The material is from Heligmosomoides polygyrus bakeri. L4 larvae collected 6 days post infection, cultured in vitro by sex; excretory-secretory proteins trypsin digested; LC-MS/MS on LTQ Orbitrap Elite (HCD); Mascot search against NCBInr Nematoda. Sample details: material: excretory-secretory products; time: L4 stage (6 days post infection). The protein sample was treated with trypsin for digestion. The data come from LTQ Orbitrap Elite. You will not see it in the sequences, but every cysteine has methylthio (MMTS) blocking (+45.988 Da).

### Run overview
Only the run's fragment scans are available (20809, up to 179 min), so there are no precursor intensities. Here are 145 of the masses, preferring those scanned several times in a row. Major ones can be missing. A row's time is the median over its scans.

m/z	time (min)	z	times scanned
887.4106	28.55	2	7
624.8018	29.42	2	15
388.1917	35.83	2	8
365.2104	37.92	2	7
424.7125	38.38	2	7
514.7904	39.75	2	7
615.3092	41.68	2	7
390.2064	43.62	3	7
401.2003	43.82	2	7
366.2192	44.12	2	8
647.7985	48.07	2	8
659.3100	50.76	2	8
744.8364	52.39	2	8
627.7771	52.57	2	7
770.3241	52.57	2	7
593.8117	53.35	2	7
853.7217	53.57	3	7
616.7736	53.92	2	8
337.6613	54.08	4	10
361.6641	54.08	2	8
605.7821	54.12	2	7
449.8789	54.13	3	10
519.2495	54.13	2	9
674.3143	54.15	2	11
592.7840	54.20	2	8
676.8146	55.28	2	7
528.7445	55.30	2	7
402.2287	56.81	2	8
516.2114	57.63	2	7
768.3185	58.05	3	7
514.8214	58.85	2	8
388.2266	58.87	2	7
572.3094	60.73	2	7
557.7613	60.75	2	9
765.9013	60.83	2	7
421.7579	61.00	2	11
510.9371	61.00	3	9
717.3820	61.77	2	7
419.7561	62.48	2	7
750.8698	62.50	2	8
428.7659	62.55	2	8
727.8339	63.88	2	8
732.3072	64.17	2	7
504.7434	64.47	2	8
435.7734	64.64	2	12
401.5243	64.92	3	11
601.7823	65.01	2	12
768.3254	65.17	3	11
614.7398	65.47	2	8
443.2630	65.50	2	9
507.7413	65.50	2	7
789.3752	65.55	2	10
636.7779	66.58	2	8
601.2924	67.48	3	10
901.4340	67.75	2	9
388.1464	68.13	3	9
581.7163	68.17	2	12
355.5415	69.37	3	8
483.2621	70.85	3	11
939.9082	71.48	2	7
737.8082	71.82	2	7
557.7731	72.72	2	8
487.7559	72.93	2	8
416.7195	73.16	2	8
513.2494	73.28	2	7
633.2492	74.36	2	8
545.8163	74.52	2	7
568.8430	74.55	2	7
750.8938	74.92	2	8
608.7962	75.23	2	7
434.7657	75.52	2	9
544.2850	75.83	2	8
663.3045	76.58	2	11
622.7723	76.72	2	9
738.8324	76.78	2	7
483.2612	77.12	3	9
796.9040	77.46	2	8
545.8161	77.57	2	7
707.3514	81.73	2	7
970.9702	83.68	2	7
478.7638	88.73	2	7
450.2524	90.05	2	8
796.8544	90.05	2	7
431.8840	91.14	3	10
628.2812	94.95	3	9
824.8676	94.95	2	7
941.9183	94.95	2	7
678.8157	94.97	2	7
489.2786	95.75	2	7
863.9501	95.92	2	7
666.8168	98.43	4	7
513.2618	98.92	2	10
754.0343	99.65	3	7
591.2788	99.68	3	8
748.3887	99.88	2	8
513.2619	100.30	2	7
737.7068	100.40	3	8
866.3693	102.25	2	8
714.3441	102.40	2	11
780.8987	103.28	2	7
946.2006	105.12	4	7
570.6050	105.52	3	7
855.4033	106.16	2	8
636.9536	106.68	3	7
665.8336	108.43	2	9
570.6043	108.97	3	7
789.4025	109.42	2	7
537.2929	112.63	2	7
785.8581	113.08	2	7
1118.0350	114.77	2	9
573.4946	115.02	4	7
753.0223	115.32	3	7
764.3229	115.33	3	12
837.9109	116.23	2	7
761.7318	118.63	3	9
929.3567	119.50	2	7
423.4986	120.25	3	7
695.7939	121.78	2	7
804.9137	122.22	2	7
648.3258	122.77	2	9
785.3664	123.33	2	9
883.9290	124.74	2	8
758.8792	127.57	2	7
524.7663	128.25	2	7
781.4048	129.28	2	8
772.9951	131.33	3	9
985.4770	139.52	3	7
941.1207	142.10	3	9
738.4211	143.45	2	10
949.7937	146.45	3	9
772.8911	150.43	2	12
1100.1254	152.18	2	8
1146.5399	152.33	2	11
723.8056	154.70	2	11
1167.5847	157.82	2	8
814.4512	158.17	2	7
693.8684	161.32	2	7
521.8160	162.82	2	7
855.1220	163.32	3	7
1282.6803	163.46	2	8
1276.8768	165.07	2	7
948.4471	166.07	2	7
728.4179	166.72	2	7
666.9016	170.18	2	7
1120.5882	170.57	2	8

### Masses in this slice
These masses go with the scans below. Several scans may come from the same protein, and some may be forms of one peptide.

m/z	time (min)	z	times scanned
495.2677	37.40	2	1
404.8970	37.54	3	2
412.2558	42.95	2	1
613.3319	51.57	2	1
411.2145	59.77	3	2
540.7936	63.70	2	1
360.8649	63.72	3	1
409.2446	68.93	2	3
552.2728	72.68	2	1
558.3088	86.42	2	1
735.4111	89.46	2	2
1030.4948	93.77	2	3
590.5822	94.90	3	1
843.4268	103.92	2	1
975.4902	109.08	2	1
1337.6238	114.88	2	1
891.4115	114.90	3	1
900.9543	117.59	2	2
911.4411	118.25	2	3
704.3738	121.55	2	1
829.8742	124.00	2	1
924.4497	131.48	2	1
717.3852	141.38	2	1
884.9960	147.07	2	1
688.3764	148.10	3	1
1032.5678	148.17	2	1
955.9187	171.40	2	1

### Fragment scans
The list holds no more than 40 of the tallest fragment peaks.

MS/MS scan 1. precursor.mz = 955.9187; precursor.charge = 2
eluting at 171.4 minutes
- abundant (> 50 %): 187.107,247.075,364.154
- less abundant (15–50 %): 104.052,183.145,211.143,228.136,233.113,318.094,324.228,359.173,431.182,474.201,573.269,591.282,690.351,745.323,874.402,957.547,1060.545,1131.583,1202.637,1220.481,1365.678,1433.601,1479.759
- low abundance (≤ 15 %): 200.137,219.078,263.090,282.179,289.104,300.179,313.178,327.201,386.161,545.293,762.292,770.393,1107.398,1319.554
First choice: GVNDCNLESEIVGGIMDV isolated at M+1, 90%
Protein: Pept_C1 domain-containing protein (HPBE_LOCUS12102, A0A183FV18)
Assignments:
imm M: 104.052
internal GGI: 228.136
y2: 233.113
internal IVGG: 327.201
internal GGIM: 359.173
y3: 364.154
b4: 386.161
y6-18: 573.269
y6: 591.282
y7: 690.351
b7: 762.292
b10: 1107.398
b11: 1220.481
b12: 1319.554
b14: 1433.601

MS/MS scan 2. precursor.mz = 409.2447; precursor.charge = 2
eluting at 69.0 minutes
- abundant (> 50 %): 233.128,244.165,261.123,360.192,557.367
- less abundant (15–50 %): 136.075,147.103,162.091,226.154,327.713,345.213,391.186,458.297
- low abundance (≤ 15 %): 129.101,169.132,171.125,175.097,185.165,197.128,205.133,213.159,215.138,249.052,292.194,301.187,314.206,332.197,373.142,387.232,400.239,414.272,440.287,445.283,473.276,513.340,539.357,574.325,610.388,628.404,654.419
First choice: M[Oxidation]IVITPK, 55% / M[Oxidation]VIITPK, 20%
Two adjacent residues could be the other way round.
Assignments (best match):
y1-18: 129.101
internal IV-28: 185.165
b2-64: 197.128
internal IV: 213.159
internal IT: 215.138
y2-18: 226.154
a2: 233.128
y2: 244.165
b2: 261.123
internal VIT: 314.206
a3: 332.197
y3: 345.213
b3: 360.192
p-18(2+): 400.239
y4-18: 440.287
a4: 445.283
y4: 458.297
b4: 473.276
y5-18: 539.357
y5: 557.367
b5: 574.325

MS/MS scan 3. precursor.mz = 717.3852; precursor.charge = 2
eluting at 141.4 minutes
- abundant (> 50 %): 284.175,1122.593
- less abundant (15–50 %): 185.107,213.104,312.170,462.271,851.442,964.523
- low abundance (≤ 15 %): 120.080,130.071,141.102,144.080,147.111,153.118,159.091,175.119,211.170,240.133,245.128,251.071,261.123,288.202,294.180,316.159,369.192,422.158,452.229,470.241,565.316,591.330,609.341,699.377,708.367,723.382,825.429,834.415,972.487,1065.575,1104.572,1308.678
First choice: [Delta:H(2)C(2)]-VWGTIQNFPAFK, 85%
Protein: Peptidase_M13 domain-containing protein (HPBE_LOCUS19359, A0A3P8C7K1)
Assignments:
imm F: 120.080
y1: 147.111
imm W: 159.091
internal FP: 245.128
a2: 284.175
y2: 294.180
b2: 312.170
b3: 369.192
b4-18: 452.229
y4: 462.271
b4: 470.241
b5-18: 565.316
y5: 609.341
y6: 723.382
b7: 825.429
y7-17: 834.415
y7: 851.442
y8: 964.523
b8: 972.487
y9: 1065.575
y10-18: 1104.572
y10: 1122.593
y11: 1308.678

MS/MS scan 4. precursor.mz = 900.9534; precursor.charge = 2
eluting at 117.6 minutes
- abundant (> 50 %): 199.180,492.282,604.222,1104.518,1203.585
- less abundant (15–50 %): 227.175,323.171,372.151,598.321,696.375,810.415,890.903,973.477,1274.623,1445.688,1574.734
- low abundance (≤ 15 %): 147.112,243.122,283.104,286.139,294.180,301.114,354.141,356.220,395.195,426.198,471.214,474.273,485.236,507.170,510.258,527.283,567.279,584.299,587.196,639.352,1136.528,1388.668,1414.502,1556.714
First choice: IIEGNAVMYNGFPTFK, 99%
Protein: SCP domain-containing protein (A0A8L8K6Y5)
Assignments:
y1: 147.112
a2: 199.180
b2: 227.175
internal EGN-18: 283.104
y2: 294.180
internal EGN: 301.114
b3: 356.220
internal EGNA: 372.151
y4-18: 474.273
y4: 492.282
b5-17: 510.258
b5: 527.283
b6: 598.321
y5: 639.352
y6: 696.375
y7: 810.415
y8: 973.477
y9: 1104.518
y10: 1203.585
y11: 1274.623
y12: 1388.668
y13: 1445.688
y14-18: 1556.714
y14: 1574.734

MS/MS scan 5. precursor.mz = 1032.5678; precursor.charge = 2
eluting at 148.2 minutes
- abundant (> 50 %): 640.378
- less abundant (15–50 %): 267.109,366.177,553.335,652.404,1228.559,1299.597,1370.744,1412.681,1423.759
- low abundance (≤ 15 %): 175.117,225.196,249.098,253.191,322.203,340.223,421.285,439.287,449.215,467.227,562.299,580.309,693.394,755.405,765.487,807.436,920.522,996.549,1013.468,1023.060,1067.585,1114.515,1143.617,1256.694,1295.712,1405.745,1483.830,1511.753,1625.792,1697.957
First choice: unidentified

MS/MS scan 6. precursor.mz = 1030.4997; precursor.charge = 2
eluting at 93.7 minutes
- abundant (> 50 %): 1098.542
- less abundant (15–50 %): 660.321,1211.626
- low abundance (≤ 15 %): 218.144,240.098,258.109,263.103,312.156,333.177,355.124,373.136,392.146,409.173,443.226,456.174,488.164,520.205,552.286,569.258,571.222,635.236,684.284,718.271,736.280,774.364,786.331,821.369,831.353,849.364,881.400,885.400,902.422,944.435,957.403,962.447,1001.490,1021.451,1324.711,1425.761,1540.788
First choice: FDEQDTILPVQNPTEDAK, 90%
Protein: SCP domain-containing protein (A0A8L8K6Y5)
Assignments:
internal EQ-18: 240.098
internal EQ: 258.109
b2: 263.103
y3: 333.177
internal DEQ-18: 355.124
internal DEQ: 373.136
b3: 392.146
internal DEQD: 488.164
b4: 520.205
b5: 635.236
y6: 660.321
b6-18: 718.271
b6: 736.280
y7: 774.364
a7: 821.369
b7-18: 831.353
b7: 849.364
y8-17: 885.400
y8: 902.422
b8-18: 944.435
b8: 962.447
y9: 1001.490
y10: 1098.542
y11: 1211.626
y12: 1324.711
y13: 1425.761
y14: 1540.788

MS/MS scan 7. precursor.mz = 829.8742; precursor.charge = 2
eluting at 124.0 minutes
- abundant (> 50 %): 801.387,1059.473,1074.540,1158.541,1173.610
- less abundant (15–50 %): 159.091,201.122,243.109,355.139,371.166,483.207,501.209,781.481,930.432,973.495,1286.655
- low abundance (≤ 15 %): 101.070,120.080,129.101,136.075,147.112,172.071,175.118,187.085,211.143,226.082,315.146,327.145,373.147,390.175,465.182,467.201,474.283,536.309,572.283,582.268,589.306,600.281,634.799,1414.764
First choice: EGWQVEEPDDWLR, 99%
Protein: Alpha-1,4 glucan phosphorylase (HPBE_LOCUS17290, A0A3P8EHV5)
Assignments:
imm Q: 101.070
imm W: 159.091
y1: 175.118
internal WQ: 315.146
b3-18: 355.139
b3: 373.147
y3: 474.283
b4: 501.209
y4-17: 572.283
b5-18: 582.268
y4: 589.306
b5: 600.281
y10-18(2+): 634.799
y6: 801.387
y7: 930.432
y8: 1059.473
y9: 1158.541

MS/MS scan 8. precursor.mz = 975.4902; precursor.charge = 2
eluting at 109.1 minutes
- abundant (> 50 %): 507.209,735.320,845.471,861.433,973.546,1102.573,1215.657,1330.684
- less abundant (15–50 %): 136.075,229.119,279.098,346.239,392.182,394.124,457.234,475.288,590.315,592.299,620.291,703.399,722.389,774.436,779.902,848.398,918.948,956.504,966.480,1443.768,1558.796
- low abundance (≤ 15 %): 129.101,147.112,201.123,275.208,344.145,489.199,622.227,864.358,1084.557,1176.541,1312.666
First choice: LDYDLDLEQAALDEAKK, 99%
Protein: SCP domain-containing protein (A0A8L8K6Y5)
Assignments:
y1-18: 129.101
imm Y: 136.075
y1: 147.112
a2: 201.123
b2: 229.119
y2: 275.208
internal DY: 279.098
internal DLD: 344.145
b3: 392.182
internal DYD: 394.124
y4: 475.288
b4-18: 489.199
b4: 507.209
y5: 590.315
a5: 592.299
b5: 620.291
y6: 703.399
y13(2+): 722.389
b6: 735.320
y7: 774.436
y14(2+): 779.902
y8: 845.471
b7: 848.398
y15(2+): 861.433
y16(2+): 918.948
y9-17: 956.504
p-18(2+): 966.480
y10-18: 1084.557
y10: 1102.573
b10: 1176.541
y11: 1215.657
y12-18: 1312.666
y12: 1330.684
y13: 1443.768
y14: 1558.796

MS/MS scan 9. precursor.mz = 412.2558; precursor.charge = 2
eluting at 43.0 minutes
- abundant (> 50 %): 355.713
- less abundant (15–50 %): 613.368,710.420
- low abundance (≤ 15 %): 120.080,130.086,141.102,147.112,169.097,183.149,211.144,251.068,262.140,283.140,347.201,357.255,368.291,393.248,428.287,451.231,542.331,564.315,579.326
First choice: IPANAPLK, 99%
Protein: peptidylprolyl isomerase (A0A183F8D9)
Assignments:
y1-17: 130.086
internal PA-28: 141.102
y1: 147.112
internal PA: 169.097
a2: 183.149
b2: 211.144
internal PAN: 283.140
y7-17(2+): 347.201
y7(2+): 355.713
y4: 428.287
internal PANAP: 451.231
y5: 542.331
b6: 564.315
y6: 613.368
y7: 710.420

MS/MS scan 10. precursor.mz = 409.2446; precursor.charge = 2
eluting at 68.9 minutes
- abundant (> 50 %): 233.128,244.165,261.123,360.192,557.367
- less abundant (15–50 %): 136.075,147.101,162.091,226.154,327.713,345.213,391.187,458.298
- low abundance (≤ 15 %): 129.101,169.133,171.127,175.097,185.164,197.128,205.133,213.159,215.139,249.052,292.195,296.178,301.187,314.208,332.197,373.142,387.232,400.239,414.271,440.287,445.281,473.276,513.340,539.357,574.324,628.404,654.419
First choice: M[Oxidation]IVITPK, 55% / M[Oxidation]VIITPK, 20%
Two adjacent residues could be the other way round.
Assignments (best match):
y1-18: 129.101
internal IV-28: 185.164
b2-64: 197.128
internal IV: 213.159
internal IT: 215.139
y2-18: 226.154
a2: 233.128
y2: 244.165
b2: 261.123
internal VIT: 314.208
a3: 332.197
y3: 345.213
b3: 360.192
p-18(2+): 400.239
y4-18: 440.287
a4: 445.281
y4: 458.298
b4: 473.276
y5-18: 539.357
y5: 557.367
b5: 574.324

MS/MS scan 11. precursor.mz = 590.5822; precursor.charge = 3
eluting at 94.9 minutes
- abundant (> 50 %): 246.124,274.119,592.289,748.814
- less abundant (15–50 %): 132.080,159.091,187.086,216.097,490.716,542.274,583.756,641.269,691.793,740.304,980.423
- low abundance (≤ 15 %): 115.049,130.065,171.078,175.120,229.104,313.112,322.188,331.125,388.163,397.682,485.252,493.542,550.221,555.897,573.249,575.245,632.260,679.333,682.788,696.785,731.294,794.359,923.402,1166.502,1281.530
First choice: SWNTDWGEDHGYFR, 99%
Protein: Pept_C1 domain-containing protein (HPBE_LOCUS12102, A0A183FV18)
Assignments:
imm W: 159.091
y1: 175.120
internal NT: 216.097
a2: 246.124
b2: 274.119
internal NTD-18: 313.112
y2: 322.188
internal NTD: 331.125
b3: 388.163
y6(2+): 397.682
y3: 485.252
y8(2+): 490.716
y4: 542.274
y9-17(2+): 575.245
y9(2+): 583.756
y10-18(2+): 632.260
y10(2+): 641.269
y5: 679.333
y11-18(2+): 682.788
y11(2+): 691.793
y12-17(2+): 740.304
y12(2+): 748.814
y6: 794.359
y7: 923.402
y8: 980.423
y9: 1166.502
y10: 1281.530

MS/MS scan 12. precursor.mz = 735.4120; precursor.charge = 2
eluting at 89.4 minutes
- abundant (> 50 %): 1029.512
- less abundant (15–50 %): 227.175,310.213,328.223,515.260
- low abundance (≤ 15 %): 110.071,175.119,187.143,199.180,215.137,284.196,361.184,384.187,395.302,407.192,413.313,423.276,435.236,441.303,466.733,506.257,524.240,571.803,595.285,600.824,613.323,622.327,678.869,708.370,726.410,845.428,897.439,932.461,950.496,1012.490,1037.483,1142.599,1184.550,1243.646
First choice: ILTIPSHLAYGER, 99%
Protein: peptidylprolyl isomerase (A0A183F8D9)
Assignments:
imm H: 110.071
y1: 175.119
a2: 199.180
b2: 227.175
b3-18: 310.213
b3: 328.223
y3: 361.184
internal IPSH: 435.236
y8(2+): 466.733
y9-18(2+): 506.257
y9(2+): 515.260
y10(2+): 571.803
y5: 595.285
y11-18(2+): 613.323
y11(2+): 622.327
y12(2+): 678.869
y6: 708.370
p-18(2+): 726.410
y7: 845.428
y8: 932.461
y9-17: 1012.490
y9: 1029.512
y10: 1142.599
y11: 1243.646

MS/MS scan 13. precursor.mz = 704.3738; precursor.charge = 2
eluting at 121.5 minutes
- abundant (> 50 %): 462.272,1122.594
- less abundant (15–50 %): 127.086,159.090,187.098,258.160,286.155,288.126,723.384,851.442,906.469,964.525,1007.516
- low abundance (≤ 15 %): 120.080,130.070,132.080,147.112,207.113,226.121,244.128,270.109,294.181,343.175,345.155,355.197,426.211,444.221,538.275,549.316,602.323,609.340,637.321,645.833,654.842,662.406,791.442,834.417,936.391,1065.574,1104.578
Against scan 3, this peptide measures about 26.02 Da lighter. Shared peaks include that scan's y2, y4, y5, y6, y7, y8, y9 and y10. Moved by the same mass: scan 3's b2 to 286.155, b3 to 343.175, b4 to 444.221.
First choice: VWGTIQNFPAFK, 99%
Protein: Peptidase_M13 domain-containing protein (HPBE_LOCUS19359, A0A3P8C7K1)
Assignments:
imm F: 120.080
y1: 147.112
imm W: 159.090
a2: 258.160
b2: 286.155
y2: 294.181
b3: 343.175
internal WGT: 345.155
b4-18: 426.211
b4: 444.221
y4: 462.272
y5: 609.340
y11-18(2+): 645.833
y11(2+): 654.842
y6: 723.384
y7-17: 834.417
y7: 851.442
y8: 964.525
y9: 1065.574
y10-18: 1104.578
y10: 1122.594

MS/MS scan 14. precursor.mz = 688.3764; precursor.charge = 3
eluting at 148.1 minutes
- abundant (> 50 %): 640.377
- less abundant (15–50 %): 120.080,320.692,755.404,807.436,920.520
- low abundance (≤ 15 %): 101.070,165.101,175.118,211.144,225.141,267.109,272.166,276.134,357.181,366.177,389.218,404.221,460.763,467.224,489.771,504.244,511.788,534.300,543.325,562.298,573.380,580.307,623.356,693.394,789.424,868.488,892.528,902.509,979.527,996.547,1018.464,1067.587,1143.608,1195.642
First choice: EHVTLLNLFQLDPPSALR, 90%
Protein: PRELI/MSF1 domain-containing protein (HPBE_LOCUS18845, A0A183GA36)
Assignments:
imm Q: 101.070
imm F: 120.080
y1: 175.118
b2: 267.109
y5(2+): 272.166
internal FQ: 276.134
y6(2+): 320.692
b3: 366.177
internal LFQ: 389.218
b7(2+): 404.221
b8(2+): 460.763
b4: 467.224
y9-18(2+): 489.771
internal FQLD: 504.244
b9(2+): 534.300
y5: 543.325
b5-18: 562.298
b5: 580.307
y6-17: 623.356
y6: 640.377
b6: 693.394
y7: 755.404
b7-18: 789.424
b7: 807.436
y8: 868.488
a8: 892.528
b8-18: 902.509
b8: 920.520
y9-17: 979.527
y9: 996.547
b9: 1067.587
y10: 1143.608
b10: 1195.642

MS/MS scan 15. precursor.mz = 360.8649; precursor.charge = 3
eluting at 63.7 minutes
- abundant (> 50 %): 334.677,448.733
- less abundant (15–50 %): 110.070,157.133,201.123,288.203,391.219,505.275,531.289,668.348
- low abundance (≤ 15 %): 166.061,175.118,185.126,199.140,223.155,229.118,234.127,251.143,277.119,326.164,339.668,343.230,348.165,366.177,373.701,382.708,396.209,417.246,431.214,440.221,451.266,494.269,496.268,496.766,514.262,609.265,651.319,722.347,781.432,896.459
First choice: ALDLHNELR, 99%
Protein: SCP domain-containing protein (A0A8L8K6Y5)
Assignments:
imm H: 110.070
a2: 157.133
y1: 175.118
b2: 185.126
internal LD-28: 201.123
internal LD: 229.118
y2: 288.203
y5-17(2+): 326.164
y5(2+): 334.677
internal DLH: 366.177
y6-17(2+): 382.708
y6(2+): 391.219
y3: 417.246
y7-17(2+): 440.221
y7(2+): 448.733
y8-18(2+): 496.268
y8-17(2+): 496.766
y8(2+): 505.275
y4-17: 514.262
y4: 531.289
y5-17: 651.319
y5: 668.348
y6: 781.432
y7: 896.459

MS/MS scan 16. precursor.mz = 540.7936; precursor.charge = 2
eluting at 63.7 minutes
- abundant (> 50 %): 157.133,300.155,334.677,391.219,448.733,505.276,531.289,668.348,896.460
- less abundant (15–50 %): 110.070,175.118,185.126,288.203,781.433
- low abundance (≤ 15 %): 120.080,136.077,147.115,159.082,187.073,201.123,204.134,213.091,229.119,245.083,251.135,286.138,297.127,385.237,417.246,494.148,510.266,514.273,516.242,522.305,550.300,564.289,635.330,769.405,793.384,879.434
Same neutral mass as scan 15, in a different charge state and at about the same time. Shared peaks include that scan's y4, y5, y5(2+), y6, y6(2+), y7, y7(2+) and y8(2+).
First choice: ALDLHNELR, 99%
Protein: SCP domain-containing protein (A0A8L8K6Y5)
Assignments:
imm H: 110.070
a2: 157.133
y1: 175.118
b2: 185.126
internal LD-28: 201.123
internal LD: 229.119
y2: 288.203
b3: 300.155
y5(2+): 334.677
y6(2+): 391.219
y3: 417.246
y7(2+): 448.733
y8(2+): 505.276
a5: 522.305
y4: 531.289
b5: 550.300
y5: 668.348
y6: 781.433
b7: 793.384
y7-17: 879.434
y7: 896.460

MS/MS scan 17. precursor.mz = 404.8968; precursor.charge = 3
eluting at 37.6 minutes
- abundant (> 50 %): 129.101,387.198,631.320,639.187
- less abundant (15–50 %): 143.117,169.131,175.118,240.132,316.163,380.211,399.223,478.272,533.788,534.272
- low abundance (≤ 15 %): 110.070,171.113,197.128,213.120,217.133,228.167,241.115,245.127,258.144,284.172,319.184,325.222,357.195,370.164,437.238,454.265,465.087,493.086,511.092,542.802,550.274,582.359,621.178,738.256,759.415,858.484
First choice: KEPVKPFPDR, 99%
Protein: Peptidase_M13 domain-containing protein (HPBE_LOCUS19359, A0A3P8C7K1)
Assignments:
y1: 175.118
internal PV: 197.128
internal PF-28: 217.133
b2-18: 240.132
b2-17: 241.115
internal PF: 245.127
b2: 258.144
y5(2+): 316.163
y8(3+): 319.184
internal PVK: 325.222
y6(2+): 380.211
y3: 387.198
p-17(3+): 399.223
b4-17: 437.238
b4: 454.265
y8(2+): 478.272
y9-18(2+): 533.788
y4: 534.272
b5: 582.359
y5: 631.320
y6: 759.415
y7: 858.484

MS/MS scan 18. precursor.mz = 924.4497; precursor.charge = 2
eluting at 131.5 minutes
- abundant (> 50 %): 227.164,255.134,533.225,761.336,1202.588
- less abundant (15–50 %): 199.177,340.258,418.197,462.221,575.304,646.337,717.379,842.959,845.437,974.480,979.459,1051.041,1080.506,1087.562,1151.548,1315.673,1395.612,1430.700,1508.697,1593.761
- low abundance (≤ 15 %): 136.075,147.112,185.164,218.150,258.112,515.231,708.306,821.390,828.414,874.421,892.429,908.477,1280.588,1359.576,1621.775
First choice: [Delta:H(2)C(2)]-LDYDLDLEQAALDEAK, 85%
Protein: SCP domain-containing protein (A0A8L8K6Y5)
Assignments:
imm Y: 136.075
y1: 147.112
y2: 218.150
b2: 255.134
b3: 418.197
y4: 462.221
b4: 533.225
y5: 575.304
y6: 646.337
y7: 717.379
b6: 761.336
y8-17: 828.414
y8: 845.437
b7: 874.421
y9: 974.480
y10: 1087.562
y11: 1202.588
y12: 1315.673
y13: 1430.700
y14: 1593.761

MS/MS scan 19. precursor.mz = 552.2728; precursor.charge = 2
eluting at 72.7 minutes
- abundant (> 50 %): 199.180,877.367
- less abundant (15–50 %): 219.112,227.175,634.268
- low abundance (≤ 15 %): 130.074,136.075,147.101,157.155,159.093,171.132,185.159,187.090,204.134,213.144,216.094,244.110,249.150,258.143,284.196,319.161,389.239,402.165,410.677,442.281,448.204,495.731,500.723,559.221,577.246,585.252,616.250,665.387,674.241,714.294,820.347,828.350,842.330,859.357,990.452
First choice: IIGWGEEDGK, 99%
Protein: Pept_C1 domain-containing protein (HPBE_LOCUS12102, A0A183FV18)
Assignments:
imm W: 159.093
a2: 199.180
y2: 204.134
b2: 227.175
internal GW: 244.110
b3: 284.196
y3: 319.161
y7-17(2+): 402.165
y7(2+): 410.677
y4: 448.204
y9(2+): 495.731
y5: 577.246
y6: 634.268
y7: 820.347
y8-18: 859.357
y8: 877.367
y9: 990.452

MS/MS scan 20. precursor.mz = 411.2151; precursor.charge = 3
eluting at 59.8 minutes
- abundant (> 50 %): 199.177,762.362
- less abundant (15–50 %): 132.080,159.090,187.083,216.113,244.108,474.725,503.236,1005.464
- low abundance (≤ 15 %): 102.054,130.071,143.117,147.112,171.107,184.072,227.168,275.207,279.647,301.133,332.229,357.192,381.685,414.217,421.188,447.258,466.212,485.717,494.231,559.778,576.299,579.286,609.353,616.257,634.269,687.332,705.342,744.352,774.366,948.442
Against scan 19, the neutral mass is about 128.09 Da heavier. Shifted by that mass: that scan's y2 to 332.229 (y3 here), y3 to 447.258 (y4 here), y4 to 576.299 (y5 here), y5 to 705.342 (y6 here), y6 to 762.362 (y7 here).
First choice: IIGWGEEDGKK, 99%
Protein: Pept_C1 domain-containing protein (HPBE_LOCUS12102, A0A183FV18)
Assignments:
imm E: 102.054
y1: 147.112
imm W: 159.090
internal GW-28: 216.113
internal GW: 244.108
y2: 275.207
y5-18(2+): 279.647
y3: 332.229
internal IGW: 357.192
y7(2+): 381.685
internal IGWG: 414.217
y4: 447.258
y8-17(2+): 466.212
y8(2+): 474.725
y9-18(2+): 494.231
y9(2+): 503.236
y10(2+): 559.778
y5: 576.299
y6-18: 687.332
y6: 705.342
y7-18: 744.352
y7: 762.362
y8: 948.442
y9: 1005.464

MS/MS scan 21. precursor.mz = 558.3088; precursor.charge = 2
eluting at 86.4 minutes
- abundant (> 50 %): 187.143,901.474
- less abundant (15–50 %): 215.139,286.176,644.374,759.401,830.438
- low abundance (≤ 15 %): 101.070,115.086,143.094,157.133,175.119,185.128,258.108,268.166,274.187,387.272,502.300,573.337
First choice: TLAADAADIVR, 99%
Protein: Peptidase_M13 domain-containing protein (HPBE_LOCUS19359, A0A3P8C7K1)
Assignments:
internal LA-28: 157.133
y1: 175.119
internal LA: 185.128
a2: 187.143
b2: 215.139
internal AAD: 258.108
b3-18: 268.166
y2: 274.187
b3: 286.176
y3: 387.272
y4: 502.300
y5: 573.337
y6: 644.374
y7: 759.401
y8: 830.438
y9: 901.474

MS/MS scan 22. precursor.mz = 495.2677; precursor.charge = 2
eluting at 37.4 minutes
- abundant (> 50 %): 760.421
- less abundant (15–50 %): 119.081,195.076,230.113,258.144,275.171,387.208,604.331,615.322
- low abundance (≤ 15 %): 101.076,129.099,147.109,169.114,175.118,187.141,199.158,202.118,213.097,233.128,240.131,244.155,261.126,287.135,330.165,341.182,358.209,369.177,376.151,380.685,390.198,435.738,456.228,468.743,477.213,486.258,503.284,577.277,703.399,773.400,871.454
First choice: TQGVTLDQK, 99%
Protein: Peptidase_M13 domain-containing protein (HPBE_LOCUS19359, A0A3P8C7K1)
Assignments:
a2: 202.118
b2: 230.113
y2-17: 258.144
y2: 275.171
b3: 287.135
internal TLD: 330.165
b4-17: 369.177
y3: 390.198
y8-18(2+): 435.738
p-18(2+): 486.258
y4: 503.284
y5: 604.331
y6: 703.399
y7: 760.421
y8-17: 871.454

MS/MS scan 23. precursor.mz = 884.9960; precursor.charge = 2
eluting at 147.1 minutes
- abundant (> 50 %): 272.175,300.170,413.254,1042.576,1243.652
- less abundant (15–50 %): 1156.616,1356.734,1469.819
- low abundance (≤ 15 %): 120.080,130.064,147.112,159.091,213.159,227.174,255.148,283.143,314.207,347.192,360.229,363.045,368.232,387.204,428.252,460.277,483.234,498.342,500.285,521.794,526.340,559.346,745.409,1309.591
First choice: WLLLSNPSLADVIAEK, 99%
Protein: Alpha-1,4 glucan phosphorylase (HPBE_LOCUS17290, A0A3P8EHV5)
Assignments:
y1: 147.112
imm W: 159.091
internal VI: 213.159
internal LL: 227.174
a2: 272.175
b2: 300.170
internal LLS: 314.207
y3: 347.192
b3: 413.254
internal LLSN: 428.252
y4: 460.277
a4: 498.342
y10(2+): 521.794
b4: 526.340
y5: 559.346
y7: 745.409
y10: 1042.576
y11: 1156.616
y12: 1243.652
y13: 1356.734
y14: 1469.819

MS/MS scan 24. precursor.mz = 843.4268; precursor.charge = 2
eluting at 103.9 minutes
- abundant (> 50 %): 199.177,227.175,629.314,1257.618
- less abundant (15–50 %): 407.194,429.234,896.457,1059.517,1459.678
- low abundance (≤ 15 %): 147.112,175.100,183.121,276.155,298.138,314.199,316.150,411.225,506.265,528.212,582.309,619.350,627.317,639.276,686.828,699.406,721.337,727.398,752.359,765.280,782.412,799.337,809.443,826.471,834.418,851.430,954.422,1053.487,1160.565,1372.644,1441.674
First choice: LLSDPTYNYIVMEK, 99%
Protein: Peptidase_M13 domain-containing protein (HPBE_LOCUS19359, A0A3P8C7K1)
Assignments:
y1: 147.112
b2: 227.175
y2: 276.155
internal LSD-18: 298.138
internal LSD: 316.150
y3: 407.194
b4-18: 411.225
b4: 429.234
y4: 506.265
y5: 619.350
y10(2+): 629.314
internal PTYNY: 639.276
y11(2+): 686.828
y12-18(2+): 721.337
internal PTYNYI: 752.359
y6: 782.412
p-18(2+): 834.418
y7: 896.457
y8: 1059.517
y9: 1160.565
y10: 1257.618
y11: 1372.644
y12-18: 1441.674
y12: 1459.678

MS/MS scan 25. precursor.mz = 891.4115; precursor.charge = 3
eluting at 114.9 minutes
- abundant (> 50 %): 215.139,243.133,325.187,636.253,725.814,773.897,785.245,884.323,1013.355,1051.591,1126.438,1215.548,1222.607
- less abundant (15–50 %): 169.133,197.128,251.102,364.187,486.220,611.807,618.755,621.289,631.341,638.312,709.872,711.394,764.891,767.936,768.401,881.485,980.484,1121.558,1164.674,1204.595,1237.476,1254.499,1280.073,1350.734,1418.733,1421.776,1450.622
First choice: LEGGEISQHVATPVQIEVCPNECK, 90%
Protein: DOMON domain-containing protein (HPBE_LOCUS14315, A0A183FZU8)
Assignments:
internal PV-28: 169.133
internal PV: 197.128
a2: 215.139
b2: 243.133
internal PVQ: 325.187
b5: 486.220
b12(2+): 611.807
y5: 636.253
b14(2+): 709.872
y12(2+): 725.814
b15-18(2+): 764.891
b15(2+): 773.897
y6: 785.245
y8: 1013.355
b11: 1121.558
y9: 1126.438
b12-18: 1204.595
y22(2+): 1215.548
b12: 1222.607
y10-17: 1237.476
y10: 1254.499
y23(2+): 1280.073
b14: 1418.733
y12: 1450.622

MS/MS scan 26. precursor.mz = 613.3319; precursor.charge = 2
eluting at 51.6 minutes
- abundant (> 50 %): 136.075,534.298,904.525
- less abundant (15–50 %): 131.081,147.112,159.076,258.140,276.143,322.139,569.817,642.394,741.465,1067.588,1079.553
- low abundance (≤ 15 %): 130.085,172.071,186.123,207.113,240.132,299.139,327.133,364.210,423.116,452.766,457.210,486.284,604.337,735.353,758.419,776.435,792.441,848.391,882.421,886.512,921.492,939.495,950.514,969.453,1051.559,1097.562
First choice: SAYYVRPIEK, 99%
Protein: Pept_C1 domain-containing protein (HPBE_LOCUS12102, A0A183FV18)
Assignments:
y1-17: 130.085
a2: 131.081
imm Y: 136.075
y1: 147.112
b2: 159.076
internal YY-28: 299.139
b3: 322.139
internal YY: 327.133
y7(2+): 452.766
y8(2+): 534.298
y9(2+): 569.817
y5: 642.394
y6: 741.465
y7-18: 886.512
y7: 904.525
b8: 950.514
a9: 1051.559
y8: 1067.588
b9: 1079.553

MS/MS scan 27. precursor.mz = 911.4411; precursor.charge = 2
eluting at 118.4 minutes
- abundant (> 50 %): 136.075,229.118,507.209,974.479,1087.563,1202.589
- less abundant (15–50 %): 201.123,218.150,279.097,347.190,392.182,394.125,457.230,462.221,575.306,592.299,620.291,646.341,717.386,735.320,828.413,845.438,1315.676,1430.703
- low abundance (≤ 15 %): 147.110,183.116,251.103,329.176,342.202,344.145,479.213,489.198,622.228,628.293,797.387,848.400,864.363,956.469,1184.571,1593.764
Relative to scan 18, this peptide measures about 26.02 Da lighter. Recurring here: scan 18's y6, y8, y9, y10, y11, y12, y13 and y14. Shifted by that mass: that scan's b2 to 229.118, b3 to 392.182, b4 to 507.209, b6 to 735.320, b7 to 848.400.
First choice: LDYDLDLEQAALDEAK, 99%
Protein: SCP domain-containing protein (A0A8L8K6Y5)
Assignments:
imm Y: 136.075
a2: 201.123
y2: 218.150
b2: 229.118
internal DY-28: 251.103
internal DY: 279.097
internal LDL: 342.202
internal DLD: 344.145
y3: 347.190
b3: 392.182
internal DYD: 394.125
internal DLDL: 457.230
y4: 462.221
a4: 479.213
b4-18: 489.198
b4: 507.209
y5: 575.306
a5: 592.299
b5: 620.291
y6: 646.341
b6: 735.320
y14(2+): 797.387
y8-17: 828.413
y8: 845.438
b7: 848.400
y9-18: 956.469
y9: 974.479
y10: 1087.563
y11-18: 1184.571
y11: 1202.589
y12: 1315.676
y13: 1430.703
y14: 1593.764

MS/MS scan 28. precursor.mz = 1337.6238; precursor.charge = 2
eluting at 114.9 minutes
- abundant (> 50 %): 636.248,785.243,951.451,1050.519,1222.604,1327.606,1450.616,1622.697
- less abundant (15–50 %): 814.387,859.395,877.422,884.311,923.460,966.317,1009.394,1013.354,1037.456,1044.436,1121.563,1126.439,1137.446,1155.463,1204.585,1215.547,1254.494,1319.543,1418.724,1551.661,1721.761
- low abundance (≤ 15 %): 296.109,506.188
First choice: LEGGEISQHVATPVQIEVCPNECK isolated at M+2, 90%
Protein: DOMON domain-containing protein (HPBE_LOCUS14315, A0A183FZU8)
Assignments:
y2: 296.109
y5: 636.248
y6: 785.243
b8: 814.387
y7: 884.311
a9: 923.460
b9: 951.451
y8: 1013.354
y18(2+): 1037.456
b10: 1050.519
b11: 1121.563
y9: 1126.439
b12-18: 1204.585
y22(2+): 1215.547
b12: 1222.604
y10: 1254.494
p-18(2+): 1327.606
b14: 1418.724
y12: 1450.616
y13: 1551.661
y14: 1622.697
y15: 1721.761

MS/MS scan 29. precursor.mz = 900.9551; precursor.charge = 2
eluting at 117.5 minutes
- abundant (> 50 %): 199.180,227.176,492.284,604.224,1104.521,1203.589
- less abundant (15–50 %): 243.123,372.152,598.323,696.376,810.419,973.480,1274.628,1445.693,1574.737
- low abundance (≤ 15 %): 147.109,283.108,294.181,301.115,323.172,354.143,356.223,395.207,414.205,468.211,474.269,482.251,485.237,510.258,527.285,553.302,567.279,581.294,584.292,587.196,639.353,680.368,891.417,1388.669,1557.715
Same precursor as scan 4 and at about the same time. Recurring here: scan 4's y7, y8, y9, y10, y11, y12, y13 and y14.
First choice: IIEGNAVMYNGFPTFK, 99%
Protein: SCP domain-containing protein (A0A8L8K6Y5)
Assignments:
a2: 199.180
b2: 227.176
y2: 294.181
internal EGN: 301.115
b3: 356.223
internal EGNA: 372.152
y4-18: 474.269
y4: 492.284
b5-17: 510.258
b5: 527.285
b6-17: 581.294
b6: 598.323
y5: 639.353
b7-17: 680.368
y6: 696.376
y7: 810.419
y8: 973.480
y9: 1104.521
y10: 1203.589
y11: 1274.628
y12: 1388.669
y13: 1445.693
y14-17: 1557.715
y14: 1574.737

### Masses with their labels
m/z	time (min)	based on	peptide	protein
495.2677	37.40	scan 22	TQGVTLDQK	Peptidase_M13 domain-containing protein (A0A3P8C7K1)
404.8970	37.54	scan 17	KEPVKPFPDR	Peptidase_M13 domain-containing protein (A0A3P8C7K1)
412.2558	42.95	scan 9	IPANAPLK	peptidylprolyl isomerase (A0A183F8D9)
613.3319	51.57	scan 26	SAYYVRPIEK	Pept_C1 domain-containing protein (A0A183FV18)
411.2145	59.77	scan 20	IIGWGEEDGKK	Pept_C1 domain-containing protein (A0A183FV18)
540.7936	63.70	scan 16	ALDLHNELR	SCP domain-containing protein (A0A8L8K6Y5)
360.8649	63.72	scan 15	ALDLHNELR	SCP domain-containing protein (A0A8L8K6Y5)
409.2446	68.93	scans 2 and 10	M[Oxidation]IVITPK (uncertain)	-
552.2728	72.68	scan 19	IIGWGEEDGK	Pept_C1 domain-containing protein (A0A183FV18)
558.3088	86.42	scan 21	TLAADAADIVR	Peptidase_M13 domain-containing protein (A0A3P8C7K1)
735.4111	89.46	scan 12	ILTIPSHLAYGER	peptidylprolyl isomerase (A0A183F8D9)
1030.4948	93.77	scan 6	FDEQDTILPVQNPTEDAK	SCP domain-containing protein (A0A8L8K6Y5)
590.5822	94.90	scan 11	SWNTDWGEDHGYFR	Pept_C1 domain-containing protein (A0A183FV18)
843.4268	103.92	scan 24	LLSDPTYNYIVMEK	Peptidase_M13 domain-containing protein (A0A3P8C7K1)
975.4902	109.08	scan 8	LDYDLDLEQAALDEAKK	SCP domain-containing protein (A0A8L8K6Y5)
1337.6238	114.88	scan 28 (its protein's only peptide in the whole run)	LEGGEISQHVATPVQIEVCPNECK isolated at M+2	DOMON domain-containing protein (A0A183FZU8) (rests on one peptide)
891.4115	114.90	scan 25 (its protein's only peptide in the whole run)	LEGGEISQHVATPVQIEVCPNECK	DOMON domain-containing protein (A0A183FZU8) (rests on one peptide)
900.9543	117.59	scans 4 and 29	IIEGNAVMYNGFPTFK	SCP domain-containing protein (A0A8L8K6Y5)
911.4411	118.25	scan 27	LDYDLDLEQAALDEAK	SCP domain-containing protein (A0A8L8K6Y5)
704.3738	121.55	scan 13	VWGTIQNFPAFK	Peptidase_M13 domain-containing protein (A0A3P8C7K1)
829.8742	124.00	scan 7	EGWQVEEPDDWLR	Alpha-1,4 glucan phosphorylase (A0A3P8EHV5)
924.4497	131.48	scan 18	[Delta:H(2)C(2)]-LDYDLDLEQAALDEAK	SCP domain-containing protein (A0A8L8K6Y5)
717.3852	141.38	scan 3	[Delta:H(2)C(2)]-VWGTIQNFPAFK	Peptidase_M13 domain-containing protein (A0A3P8C7K1)
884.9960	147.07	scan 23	WLLLSNPSLADVIAEK	Alpha-1,4 glucan phosphorylase (A0A3P8EHV5)
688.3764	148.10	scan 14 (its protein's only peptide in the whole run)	EHVTLLNLFQLDPPSALR	PRELI/MSF1 domain-containing protein (A0A183GA36) (rests on one peptide)
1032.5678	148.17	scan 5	unlabelled	-
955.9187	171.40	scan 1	GVNDCNLESEIVGGIMDV isolated at M+1	Pept_C1 domain-containing protein (A0A183FV18)

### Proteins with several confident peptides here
- Scans 1, 11, 19, 20 and 26: 5 peptides of Pept_C1 domain-containing protein (HPBE_LOCUS12102, A0A183FV18). These scans cover residues 55-64, 109-119, 126-139 and 143-160 of its 160 residues.
- Scans 3, 13, 17, 21, 22 and 24: 5 peptides of Peptidase_M13 domain-containing protein (HPBE_LOCUS19359, A0A3P8C7K1). These scans cover residues 5-14, 92-111, 169-182 and 537-548 of its 673 residues.
- Scans 4, 6, 8, 15, 16, 18, 27 and 29: 5 peptides of SCP domain-containing protein (A0A8L8K6Y5). These scans cover residues 35-52, 56-71, 152-160 and 185-201 of its 249 residues.
- Scans 7 and 23: 2 peptides of Alpha-1,4 glucan phosphorylase (HPBE_LOCUS17290, A0A3P8EHV5). These scans cover residues 170-182 and 496-511 of its 873 residues.
- Scans 9 and 12: 2 peptides of peptidylprolyl isomerase (A0A183F8D9). These scans cover residues 10-22 and 28-35 of its 49 residues.